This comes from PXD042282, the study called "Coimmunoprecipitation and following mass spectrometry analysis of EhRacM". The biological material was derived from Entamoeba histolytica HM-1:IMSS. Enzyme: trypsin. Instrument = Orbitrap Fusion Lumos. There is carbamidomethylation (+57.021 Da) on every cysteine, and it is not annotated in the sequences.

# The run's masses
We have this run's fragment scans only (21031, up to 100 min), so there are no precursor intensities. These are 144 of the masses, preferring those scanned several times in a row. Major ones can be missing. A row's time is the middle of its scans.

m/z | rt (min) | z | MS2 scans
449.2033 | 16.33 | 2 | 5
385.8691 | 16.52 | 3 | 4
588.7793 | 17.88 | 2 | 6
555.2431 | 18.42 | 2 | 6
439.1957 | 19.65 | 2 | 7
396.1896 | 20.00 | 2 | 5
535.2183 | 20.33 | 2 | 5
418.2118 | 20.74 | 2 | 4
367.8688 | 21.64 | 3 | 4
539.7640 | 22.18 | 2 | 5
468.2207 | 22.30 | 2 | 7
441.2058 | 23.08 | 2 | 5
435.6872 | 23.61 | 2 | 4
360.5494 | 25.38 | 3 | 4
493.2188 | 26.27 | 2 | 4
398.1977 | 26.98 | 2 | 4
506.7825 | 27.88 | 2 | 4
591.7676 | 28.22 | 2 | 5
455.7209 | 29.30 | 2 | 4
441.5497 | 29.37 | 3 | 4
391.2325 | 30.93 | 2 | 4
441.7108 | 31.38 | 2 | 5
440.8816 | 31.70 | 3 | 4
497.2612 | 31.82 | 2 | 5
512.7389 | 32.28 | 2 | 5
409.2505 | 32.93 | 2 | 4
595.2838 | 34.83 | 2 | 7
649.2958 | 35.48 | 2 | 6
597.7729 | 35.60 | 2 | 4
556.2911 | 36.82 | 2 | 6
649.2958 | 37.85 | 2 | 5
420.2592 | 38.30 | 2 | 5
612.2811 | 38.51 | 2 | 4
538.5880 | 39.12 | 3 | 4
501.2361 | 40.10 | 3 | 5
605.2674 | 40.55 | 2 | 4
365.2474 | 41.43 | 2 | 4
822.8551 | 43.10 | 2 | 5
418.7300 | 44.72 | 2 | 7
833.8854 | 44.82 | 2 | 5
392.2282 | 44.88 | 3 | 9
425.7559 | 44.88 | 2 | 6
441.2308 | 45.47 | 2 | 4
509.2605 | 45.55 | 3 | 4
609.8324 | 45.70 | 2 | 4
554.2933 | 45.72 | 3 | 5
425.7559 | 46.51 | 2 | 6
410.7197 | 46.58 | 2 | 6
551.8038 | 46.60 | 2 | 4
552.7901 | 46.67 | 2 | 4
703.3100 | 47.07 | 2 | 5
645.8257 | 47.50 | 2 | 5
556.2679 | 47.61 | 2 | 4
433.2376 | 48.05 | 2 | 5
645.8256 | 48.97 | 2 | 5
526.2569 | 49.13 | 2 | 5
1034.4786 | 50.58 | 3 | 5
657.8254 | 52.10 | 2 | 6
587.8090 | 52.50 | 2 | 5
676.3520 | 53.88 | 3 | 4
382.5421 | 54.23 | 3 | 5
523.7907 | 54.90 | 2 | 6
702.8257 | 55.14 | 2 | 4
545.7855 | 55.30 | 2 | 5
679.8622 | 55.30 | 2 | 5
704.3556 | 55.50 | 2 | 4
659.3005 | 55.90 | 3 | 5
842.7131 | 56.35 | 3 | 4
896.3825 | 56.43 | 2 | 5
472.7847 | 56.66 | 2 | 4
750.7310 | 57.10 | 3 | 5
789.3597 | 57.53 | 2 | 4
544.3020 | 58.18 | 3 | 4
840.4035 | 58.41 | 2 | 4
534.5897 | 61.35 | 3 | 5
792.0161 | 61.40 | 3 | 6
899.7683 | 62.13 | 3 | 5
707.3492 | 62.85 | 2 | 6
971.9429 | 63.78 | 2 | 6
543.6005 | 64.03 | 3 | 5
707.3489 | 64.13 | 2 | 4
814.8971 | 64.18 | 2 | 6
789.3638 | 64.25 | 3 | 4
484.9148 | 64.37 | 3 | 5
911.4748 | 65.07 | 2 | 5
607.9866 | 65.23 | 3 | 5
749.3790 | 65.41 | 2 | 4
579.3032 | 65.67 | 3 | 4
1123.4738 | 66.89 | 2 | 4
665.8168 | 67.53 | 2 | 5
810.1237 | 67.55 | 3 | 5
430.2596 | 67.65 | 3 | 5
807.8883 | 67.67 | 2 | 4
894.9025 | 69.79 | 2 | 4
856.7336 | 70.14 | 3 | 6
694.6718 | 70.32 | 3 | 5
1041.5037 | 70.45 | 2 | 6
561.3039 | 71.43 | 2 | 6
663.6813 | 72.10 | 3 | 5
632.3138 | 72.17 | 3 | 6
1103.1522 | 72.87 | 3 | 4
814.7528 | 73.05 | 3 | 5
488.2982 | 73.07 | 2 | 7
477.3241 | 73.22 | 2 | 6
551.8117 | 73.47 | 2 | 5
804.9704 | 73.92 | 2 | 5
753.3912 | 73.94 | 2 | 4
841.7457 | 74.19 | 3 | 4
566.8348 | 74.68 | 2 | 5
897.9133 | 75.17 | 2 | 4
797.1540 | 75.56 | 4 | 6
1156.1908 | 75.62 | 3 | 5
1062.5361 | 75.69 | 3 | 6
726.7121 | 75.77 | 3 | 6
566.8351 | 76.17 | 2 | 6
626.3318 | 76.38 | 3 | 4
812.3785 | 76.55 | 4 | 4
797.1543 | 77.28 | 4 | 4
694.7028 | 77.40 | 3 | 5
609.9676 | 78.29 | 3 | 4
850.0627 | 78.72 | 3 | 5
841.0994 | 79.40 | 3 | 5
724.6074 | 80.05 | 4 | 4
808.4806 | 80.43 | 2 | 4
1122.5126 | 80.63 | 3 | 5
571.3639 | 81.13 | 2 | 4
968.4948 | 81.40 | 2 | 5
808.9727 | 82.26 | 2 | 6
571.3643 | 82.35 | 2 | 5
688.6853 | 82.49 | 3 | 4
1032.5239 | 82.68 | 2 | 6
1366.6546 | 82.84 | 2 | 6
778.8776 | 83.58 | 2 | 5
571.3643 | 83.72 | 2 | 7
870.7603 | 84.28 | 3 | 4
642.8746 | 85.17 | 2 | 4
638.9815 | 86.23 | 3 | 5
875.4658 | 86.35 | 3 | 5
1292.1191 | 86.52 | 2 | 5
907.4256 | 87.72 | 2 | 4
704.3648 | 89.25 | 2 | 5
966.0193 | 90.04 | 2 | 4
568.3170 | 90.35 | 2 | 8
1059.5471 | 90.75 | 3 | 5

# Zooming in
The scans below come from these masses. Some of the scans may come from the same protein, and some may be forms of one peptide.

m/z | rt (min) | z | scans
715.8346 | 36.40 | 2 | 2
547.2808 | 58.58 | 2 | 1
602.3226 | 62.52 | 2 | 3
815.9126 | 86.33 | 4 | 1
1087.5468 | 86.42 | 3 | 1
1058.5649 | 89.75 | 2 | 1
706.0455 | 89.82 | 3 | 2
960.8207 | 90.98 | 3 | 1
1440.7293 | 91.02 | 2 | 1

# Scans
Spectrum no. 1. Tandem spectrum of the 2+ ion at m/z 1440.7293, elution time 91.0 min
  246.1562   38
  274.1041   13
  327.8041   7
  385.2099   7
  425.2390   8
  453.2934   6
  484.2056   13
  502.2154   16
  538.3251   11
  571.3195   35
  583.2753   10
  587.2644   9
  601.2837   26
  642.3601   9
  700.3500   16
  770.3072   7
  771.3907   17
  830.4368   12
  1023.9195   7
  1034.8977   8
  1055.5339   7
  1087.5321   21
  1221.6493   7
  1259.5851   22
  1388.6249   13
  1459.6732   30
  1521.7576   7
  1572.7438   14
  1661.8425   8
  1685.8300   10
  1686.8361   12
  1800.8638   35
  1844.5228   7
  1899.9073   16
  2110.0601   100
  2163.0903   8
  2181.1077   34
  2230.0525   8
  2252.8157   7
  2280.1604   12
Marked peaks: y2 at 246.1562, y5 at 571.3195, y6 at 642.3601, y8 at 830.4368, y10 at 1087.5321, y12 at 1259.5851, y13 at 1388.6249, y14 at 1459.6732, y15 at 1572.7438, y16 at 1685.8300, y17 at 1800.8638, y18 at 1899.9073, y20 at 2110.0601, y20^2 at 1055.5339, y21 at 2181.1077, y22 at 2280.1604, b3 at 274.1041, b5 at 502.2154, b6 at 601.2837, b7 at 700.3500, b8 at 771.3907, y21-18 at 2163.0903, b5-18 at 484.2056, b6-18 at 583.2753, internal DVVA at 385.2099, internal PLVD at 425.2390, internal PLVDI at 538.3251, y16+i at 1686.8361
Candidate sequences:
  SDAIDVVAPLVDIIAEGDQESTAPIDAR - 99%

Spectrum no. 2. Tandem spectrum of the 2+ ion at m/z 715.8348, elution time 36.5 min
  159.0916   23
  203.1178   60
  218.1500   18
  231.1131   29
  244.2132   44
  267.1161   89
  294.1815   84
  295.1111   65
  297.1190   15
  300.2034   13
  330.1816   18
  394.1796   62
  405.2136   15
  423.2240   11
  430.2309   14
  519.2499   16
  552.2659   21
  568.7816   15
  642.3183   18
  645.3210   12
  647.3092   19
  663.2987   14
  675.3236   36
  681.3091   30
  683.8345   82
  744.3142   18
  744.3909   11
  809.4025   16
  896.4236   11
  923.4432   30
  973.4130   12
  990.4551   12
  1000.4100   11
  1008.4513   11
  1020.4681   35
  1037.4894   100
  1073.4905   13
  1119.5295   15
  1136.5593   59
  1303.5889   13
Marked peaks: y2 at 294.1815, y3 at 423.2240, y4 at 552.2659, y5 at 681.3091, y6 at 809.4025, y7 at 923.4432, y8 at 1037.4894, y8^2 at 519.2499, y9 at 1136.5593, y9^2 at 568.7816, y10^2 at 642.3183, b2 at 295.1111, b3 at 394.1796, b8 at 1008.4513, y3-18 at 405.2136, y5-18 at 663.2987, y8-17 at 1020.4681, y9-17 at 1119.5295, b2-64 at 231.1131, b3-64 at 330.1816, b9-64 at 1073.4905, a2 at 267.1161, precursor-64^2 at 683.8345
Candidate sequences:
  M(ox)FVNNKEEEFK - 99%

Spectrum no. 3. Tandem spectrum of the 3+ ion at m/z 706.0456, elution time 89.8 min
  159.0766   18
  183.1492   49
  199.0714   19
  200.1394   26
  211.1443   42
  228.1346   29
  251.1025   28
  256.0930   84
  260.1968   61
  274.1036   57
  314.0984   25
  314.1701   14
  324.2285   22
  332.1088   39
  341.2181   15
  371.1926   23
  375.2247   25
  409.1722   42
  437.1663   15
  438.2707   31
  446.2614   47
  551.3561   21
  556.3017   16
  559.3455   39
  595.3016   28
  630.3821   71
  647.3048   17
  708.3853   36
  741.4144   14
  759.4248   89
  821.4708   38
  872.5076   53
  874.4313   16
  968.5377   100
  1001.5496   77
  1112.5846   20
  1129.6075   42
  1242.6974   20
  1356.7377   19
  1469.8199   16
Marked peaks: y2 at 260.1968, y3 at 375.2247, y4 at 446.2614, y5 at 559.3455, y6 at 630.3821, y7 at 759.4248, y8 at 872.5076, y9 at 1001.5496, y10 at 1129.6075, y11 at 1242.6974, y12 at 1356.7377, y13 at 1469.8199, b2 at 159.0766, b3 at 274.1036, b4 at 437.1663, b6 at 647.3048, b8 at 874.4313, y7-18 at 741.4144, y10-17 at 1112.5846, y10-18^2 at 556.3017, b3-18 at 256.0930, a4 at 409.1722, internal PI-28 at 183.1492, internal LN-28 at 200.1394, internal PI at 211.1443, internal LN at 228.1346, internal LEA at 314.1701, internal PIL at 324.2285, internal ILN at 341.2181, internal IQE at 371.1926, internal PILN at 438.2707, internal PILNI at 551.3561
Candidate sequences:
  GTDYPILNIQELEALADLK - 99%

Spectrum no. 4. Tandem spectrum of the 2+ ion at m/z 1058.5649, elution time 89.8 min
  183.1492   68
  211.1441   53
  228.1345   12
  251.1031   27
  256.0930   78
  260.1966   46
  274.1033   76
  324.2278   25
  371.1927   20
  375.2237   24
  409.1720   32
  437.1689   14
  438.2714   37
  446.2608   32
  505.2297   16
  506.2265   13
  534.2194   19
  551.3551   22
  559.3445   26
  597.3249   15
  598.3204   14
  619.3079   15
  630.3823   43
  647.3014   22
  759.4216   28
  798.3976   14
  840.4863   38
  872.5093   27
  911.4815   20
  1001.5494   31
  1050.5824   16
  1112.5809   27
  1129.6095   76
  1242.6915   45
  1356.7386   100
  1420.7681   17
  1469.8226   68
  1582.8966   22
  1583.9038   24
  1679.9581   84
Same neutral mass as scan 3, at another charge and at about the same time. Recurring here: scan 3's y6, y7, y8, y9, y10, y11, y12 and y13.
Marked peaks: y2 at 260.1966, y3 at 375.2237, y4 at 446.2608, y5 at 559.3445, y6 at 630.3823, y7 at 759.4216, y8 at 872.5093, y9 at 1001.5494, y10 at 1129.6095, y11 at 1242.6915, y12 at 1356.7386, y13 at 1469.8226, y14 at 1582.8966, y15 at 1679.9581, y15^2 at 840.4863, b3 at 274.1033, b4 at 437.1689, b5 at 534.2194, b6 at 647.3014, y10-17 at 1112.5809, b3-18 at 256.0930, a4 at 409.1720, a5 at 506.2265, a6 at 619.3079, internal PI-28 at 183.1492, internal PI at 211.1441, internal LN at 228.1345, internal PIL at 324.2278, internal IQE at 371.1927, internal PILN at 438.2714, internal PILNI at 551.3551, y14+i at 1583.9038
Candidate sequences:
  GTDYPILNIQELEALADLK - 99%

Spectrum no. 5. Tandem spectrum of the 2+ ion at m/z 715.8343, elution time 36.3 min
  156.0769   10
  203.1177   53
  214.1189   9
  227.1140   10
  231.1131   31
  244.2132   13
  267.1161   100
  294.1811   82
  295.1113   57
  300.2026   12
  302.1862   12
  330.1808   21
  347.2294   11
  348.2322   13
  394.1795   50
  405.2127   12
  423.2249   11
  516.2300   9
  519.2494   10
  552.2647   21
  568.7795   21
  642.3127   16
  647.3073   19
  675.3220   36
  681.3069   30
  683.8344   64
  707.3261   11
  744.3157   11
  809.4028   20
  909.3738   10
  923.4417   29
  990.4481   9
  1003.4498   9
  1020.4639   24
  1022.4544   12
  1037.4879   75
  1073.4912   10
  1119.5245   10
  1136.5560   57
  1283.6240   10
The same precursor as scan 2 and at about the same time. Recurring here: scan 2's y5, y6, y7, y8, y8^2, y9, y9^2 and y10^2.
Marked peaks: y2 at 294.1811, y3 at 423.2249, y4 at 552.2647, y5 at 681.3069, y6 at 809.4028, y7 at 923.4417, y8 at 1037.4879, y8^2 at 519.2494, y9 at 1136.5560, y9^2 at 568.7795, y10 at 1283.6240, y10^2 at 642.3127, b2 at 295.1113, b3 at 394.1795, y3-18 at 405.2127, y8-17 at 1020.4639, y9-17 at 1119.5245, b2-64 at 231.1131, b3-64 at 330.1808, b9-64 at 1073.4912, a2 at 267.1161, precursor-64^2 at 683.8344, precursor-17^2 at 707.3261, internal VN at 214.1189, internal KEEE at 516.2300
Candidate sequences:
  M(ox)FVNNKEEEFK - 99%

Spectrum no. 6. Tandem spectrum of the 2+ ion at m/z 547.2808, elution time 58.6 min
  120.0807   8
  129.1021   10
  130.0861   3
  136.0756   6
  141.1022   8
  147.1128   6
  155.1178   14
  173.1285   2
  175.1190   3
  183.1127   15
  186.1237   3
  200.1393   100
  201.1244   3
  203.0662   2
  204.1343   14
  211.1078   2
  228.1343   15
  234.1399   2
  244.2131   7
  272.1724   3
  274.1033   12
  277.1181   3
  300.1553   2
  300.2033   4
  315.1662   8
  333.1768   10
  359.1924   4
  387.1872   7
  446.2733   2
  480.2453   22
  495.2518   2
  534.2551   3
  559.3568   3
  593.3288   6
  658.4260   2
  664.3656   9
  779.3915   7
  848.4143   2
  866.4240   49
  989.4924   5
Marked peaks: y1 at 147.1128, y2 at 204.1343, y3 at 333.1768, y4 at 480.2453, y5 at 593.3288, y6 at 664.3656, y7 at 779.3915, y8 at 866.4240, b2 at 228.1343, b3 at 315.1662, y1-18 at 129.1021, y1-17 at 130.0861, y2-18 at 186.1237, y8-18 at 848.4143, b2-17 at 211.1078, a2 at 200.1393, internal IS-28 at 173.1285, internal IS-18 at 183.1127, internal IS at 201.1244, internal SD at 203.0662, internal SDA at 274.1033, internal FE at 277.1181, internal DAI at 300.1553, internal ISDA at 387.1872, immonium F at 120.0807
Candidate sequences:
  NISDAIFEGK - 99%

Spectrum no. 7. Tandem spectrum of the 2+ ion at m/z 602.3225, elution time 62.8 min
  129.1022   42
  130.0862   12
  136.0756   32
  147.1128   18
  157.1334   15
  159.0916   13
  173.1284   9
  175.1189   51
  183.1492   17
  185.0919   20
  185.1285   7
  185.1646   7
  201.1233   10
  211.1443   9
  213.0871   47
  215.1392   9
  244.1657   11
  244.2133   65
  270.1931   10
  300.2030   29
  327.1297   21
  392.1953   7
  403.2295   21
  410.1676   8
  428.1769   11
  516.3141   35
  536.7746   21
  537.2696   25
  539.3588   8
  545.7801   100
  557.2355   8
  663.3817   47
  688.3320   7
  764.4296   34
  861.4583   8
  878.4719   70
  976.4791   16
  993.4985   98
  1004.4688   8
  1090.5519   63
Marked peaks: y1 at 175.1189, y3 at 403.2295, y4 at 516.3141, y5 at 663.3817, y6 at 764.4296, y7 at 878.4719, y8 at 993.4985, y9 at 1090.5519, y9^2 at 545.7801, b2 at 211.1443, b6 at 688.3320, y8-17 at 976.4791, y9-18^2 at 536.7746, y9-17^2 at 537.2696, a2 at 183.1492, internal PD-28 at 185.0919, internal PD at 213.0871, internal PDN at 327.1297, internal PDNT at 428.1769
Candidate sequences:
  IPDNTFILDR - 99%

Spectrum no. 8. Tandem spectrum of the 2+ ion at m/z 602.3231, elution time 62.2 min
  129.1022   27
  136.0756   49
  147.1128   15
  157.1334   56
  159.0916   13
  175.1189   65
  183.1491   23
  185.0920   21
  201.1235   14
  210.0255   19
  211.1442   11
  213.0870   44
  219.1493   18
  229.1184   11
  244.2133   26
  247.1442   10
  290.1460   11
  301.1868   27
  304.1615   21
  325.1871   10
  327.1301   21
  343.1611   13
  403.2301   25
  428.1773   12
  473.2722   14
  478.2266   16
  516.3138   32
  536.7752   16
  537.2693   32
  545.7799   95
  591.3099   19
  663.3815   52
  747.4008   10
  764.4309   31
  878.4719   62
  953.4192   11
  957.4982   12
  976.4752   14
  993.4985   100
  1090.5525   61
The same precursor as scan 7. Recurring here: scan 7's y3, y4, y5, y6, y7, y8, y9 and y9^2.
Marked peaks: y1 at 175.1189, y2 at 290.1460, y3 at 403.2301, y4 at 516.3138, y5 at 663.3815, y6 at 764.4309, y7 at 878.4719, y8 at 993.4985, y9 at 1090.5525, y9^2 at 545.7799, b2 at 211.1442, y6-17 at 747.4008, y8-17 at 976.4752, y9-18^2 at 536.7752, y9-17^2 at 537.2693, a2 at 183.1491, internal PD-28 at 185.0920, internal LD-28 at 201.1235, internal PD at 213.0870, internal LD at 229.1184, internal PDN at 327.1301, internal PDNT at 428.1773
Candidate sequences:
  IPDNTFILDR - 99%

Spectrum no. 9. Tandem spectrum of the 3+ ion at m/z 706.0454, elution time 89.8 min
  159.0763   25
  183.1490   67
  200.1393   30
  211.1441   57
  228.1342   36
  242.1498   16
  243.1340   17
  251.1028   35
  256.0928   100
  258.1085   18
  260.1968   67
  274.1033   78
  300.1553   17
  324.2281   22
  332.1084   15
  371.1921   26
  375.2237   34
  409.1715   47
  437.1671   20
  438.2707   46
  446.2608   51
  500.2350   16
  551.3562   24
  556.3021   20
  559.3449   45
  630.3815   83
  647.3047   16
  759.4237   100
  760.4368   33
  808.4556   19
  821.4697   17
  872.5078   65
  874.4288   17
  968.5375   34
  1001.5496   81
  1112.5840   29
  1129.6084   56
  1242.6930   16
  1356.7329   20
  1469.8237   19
Same precursor as scan 3 and at about the same time. Recurring here: that scan's y6, y7, y8, y9, y10, y11, y12 and y13.
Marked peaks: y2 at 260.1968, y3 at 375.2237, y4 at 446.2608, y5 at 559.3449, y6 at 630.3815, y7 at 759.4237, y8 at 872.5078, y9 at 1001.5496, y10 at 1129.6084, y11 at 1242.6930, y12 at 1356.7329, y13 at 1469.8237, b2 at 159.0763, b3 at 274.1033, b4 at 437.1671, b6 at 647.3047, b8 at 874.4288, y10-17 at 1112.5840, y10-18^2 at 556.3021, b3-18 at 256.0928, a4 at 409.1715, internal PI-28 at 183.1490, internal LN-28 at 200.1393, internal PI at 211.1441, internal LN at 228.1342, internal IQ at 242.1498, internal EL at 243.1340, internal QE at 258.1085, internal LAD at 300.1553, internal PIL at 324.2281, internal IQE at 371.1921, internal PILN at 438.2707, internal QELE at 500.2350, internal PILNI at 551.3562
Candidate sequences:
  GTDYPILNIQELEALADLK - 99%

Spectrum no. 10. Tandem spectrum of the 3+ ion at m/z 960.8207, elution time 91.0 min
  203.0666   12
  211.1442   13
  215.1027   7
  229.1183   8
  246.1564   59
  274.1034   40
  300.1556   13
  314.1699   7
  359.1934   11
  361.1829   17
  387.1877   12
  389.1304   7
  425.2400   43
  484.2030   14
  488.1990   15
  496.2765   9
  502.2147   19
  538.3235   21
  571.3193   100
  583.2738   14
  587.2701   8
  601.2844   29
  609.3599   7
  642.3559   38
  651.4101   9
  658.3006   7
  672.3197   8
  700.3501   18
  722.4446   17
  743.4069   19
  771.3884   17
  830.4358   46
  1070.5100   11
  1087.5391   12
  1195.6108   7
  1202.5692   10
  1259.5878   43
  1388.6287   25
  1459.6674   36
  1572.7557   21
Same neutral mass as scan 1, in a different charge state and at about the same time. The peaks in common include scan 1's y5, y6, y8, y10, y12, y13, y14 and y15.
Marked peaks: y2 at 246.1564, y3 at 361.1829, y5 at 571.3193, y6 at 642.3559, y7 at 743.4069, y8 at 830.4358, y10 at 1087.5391, y11 at 1202.5692, y12 at 1259.5878, y13 at 1388.6287, y14 at 1459.6674, y15 at 1572.7557, b2 at 203.0666, b3 at 274.1034, b4 at 387.1877, b5 at 502.2147, b6 at 601.2844, b7 at 700.3501, b8 at 771.3884, b12 at 1195.6108, y10-17 at 1070.5100, b5-18 at 484.2030, b6-18 at 583.2738, a4 at 359.1934, internal PL at 211.1442, internal DV at 215.1027, internal ID at 229.1183, internal DAI at 300.1556, internal DVV at 314.1699, internal PLVD at 425.2400, internal PLVDI at 538.3235, internal PLVDII at 651.4101
Candidate sequences:
  SDAIDVVAPLVDIIAEGDQESTAPIDAR - 99%

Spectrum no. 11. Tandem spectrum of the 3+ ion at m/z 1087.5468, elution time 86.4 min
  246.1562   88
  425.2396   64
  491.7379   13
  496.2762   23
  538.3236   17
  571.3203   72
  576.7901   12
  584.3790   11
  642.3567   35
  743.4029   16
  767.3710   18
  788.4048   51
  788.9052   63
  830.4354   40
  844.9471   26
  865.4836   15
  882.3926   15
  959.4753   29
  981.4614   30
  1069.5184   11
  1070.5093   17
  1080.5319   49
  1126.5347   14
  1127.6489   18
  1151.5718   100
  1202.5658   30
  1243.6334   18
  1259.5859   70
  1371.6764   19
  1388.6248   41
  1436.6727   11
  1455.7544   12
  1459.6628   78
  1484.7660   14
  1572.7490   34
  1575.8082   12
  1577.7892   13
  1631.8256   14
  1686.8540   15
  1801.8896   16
Relative to scan 1, this peptide measures about 380.17 Da heavier. The peaks in common include that scan's y2, y5, y6, y8, y12, y13, y14 and y15. Shifted by that mass: scan 1's b5 to 882.3926 (b8 here), b6 to 981.4614 (b9 here), b7 to 1080.5319 (b10 here), b8 to 1151.5718 (b11 here).
Marked peaks: y2 at 246.1562, y5 at 571.3203, y6 at 642.3567, y7 at 743.4029, y8 at 830.4354, y9 at 959.4753, y11 at 1202.5658, y12 at 1259.5859, y13 at 1388.6248, y14 at 1459.6628, y15 at 1572.7490, b7 at 767.3710, b8 at 882.3926, b9 at 981.4614, b10 at 1080.5319, b11 at 1151.5718, b15 at 1575.8082, b15^2 at 788.4048, b16^2 at 844.9471, y10-18 at 1069.5184, y10-17 at 1070.5093, internal PLVD at 425.2396, internal PLVDI at 538.3236, b15^2+i at 788.9052
Candidate sequences:
  HDKSDAIDVVAPLVDIIAEGDQESTAPIDAR - 99%

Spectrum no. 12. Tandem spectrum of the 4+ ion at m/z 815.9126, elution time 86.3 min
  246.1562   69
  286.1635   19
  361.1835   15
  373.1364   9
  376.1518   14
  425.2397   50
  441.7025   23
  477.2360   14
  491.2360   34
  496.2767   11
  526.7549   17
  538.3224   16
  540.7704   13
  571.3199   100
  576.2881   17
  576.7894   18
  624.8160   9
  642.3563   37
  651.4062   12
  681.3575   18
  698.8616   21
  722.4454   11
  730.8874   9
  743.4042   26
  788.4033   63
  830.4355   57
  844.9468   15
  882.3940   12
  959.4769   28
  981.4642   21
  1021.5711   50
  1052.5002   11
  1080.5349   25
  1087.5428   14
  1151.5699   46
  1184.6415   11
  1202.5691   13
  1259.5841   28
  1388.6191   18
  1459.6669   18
Same neutral mass as scan 11, in a different charge state and at about the same time. Recurring here: scan 11's y6, y7, y8, y9, y11, y12, y13 and y14.
Marked peaks: y2 at 246.1562, y3 at 361.1835, y5 at 571.3199, y5^2 at 286.1635, y6 at 642.3563, y7 at 743.4042, y8 at 830.4355, y9 at 959.4769, y10 at 1087.5428, y11 at 1202.5691, y12 at 1259.5841, y13 at 1388.6191, y14 at 1459.6669, b8 at 882.3940, b8^2 at 441.7025, b9 at 981.4642, b9^2 at 491.2360, b10 at 1080.5349, b10^2 at 540.7704, b11 at 1151.5699, b11^2 at 576.2881, b12^2 at 624.8160, b13^2 at 681.3575, b14^2 at 730.8874, b15^2 at 788.4033, b16^2 at 844.9468, internal DQE at 373.1364, internal PLVD at 425.2397, internal PLVDI at 538.3224, internal PLVDII at 651.4062, b11^2+i at 576.7894
Candidate sequences:
  HDKSDAIDVVAPLVDIIAEGDQESTAPIDAR - 99%

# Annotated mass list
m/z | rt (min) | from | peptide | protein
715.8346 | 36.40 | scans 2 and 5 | M(ox)FVNNKEEEFK | PEPCK1
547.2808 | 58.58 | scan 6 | NISDAIFEGK | PEPCK1
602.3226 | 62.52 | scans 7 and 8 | IPDNTFILDR | PEPCK1
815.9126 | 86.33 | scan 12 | HDKSDAIDVVAPLVDIIAEGDQESTAPIDAR | PEPCK1
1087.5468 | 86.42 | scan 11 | HDKSDAIDVVAPLVDIIAEGDQESTAPIDAR | PEPCK1
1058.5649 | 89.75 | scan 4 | GTDYPILNIQELEALADLK | PEPCK1
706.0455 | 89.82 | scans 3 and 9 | GTDYPILNIQELEALADLK | PEPCK1
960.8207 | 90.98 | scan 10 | SDAIDVVAPLVDIIAEGDQESTAPIDAR | PEPCK1
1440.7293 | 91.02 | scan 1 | SDAIDVVAPLVDIIAEGDQESTAPIDAR | PEPCK1

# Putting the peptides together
- Scans 1, 2, 3, 4, 5, 6, 7, 8, 9, 10, 11 and 12: 6 peptides of PPi-type phosphoenolpyruvate carboxykinase 1 (PEPCK1, C4LY96). These scans cover residues 7-25, 36-66, 85-94 and 493-513 of its 1151 residues.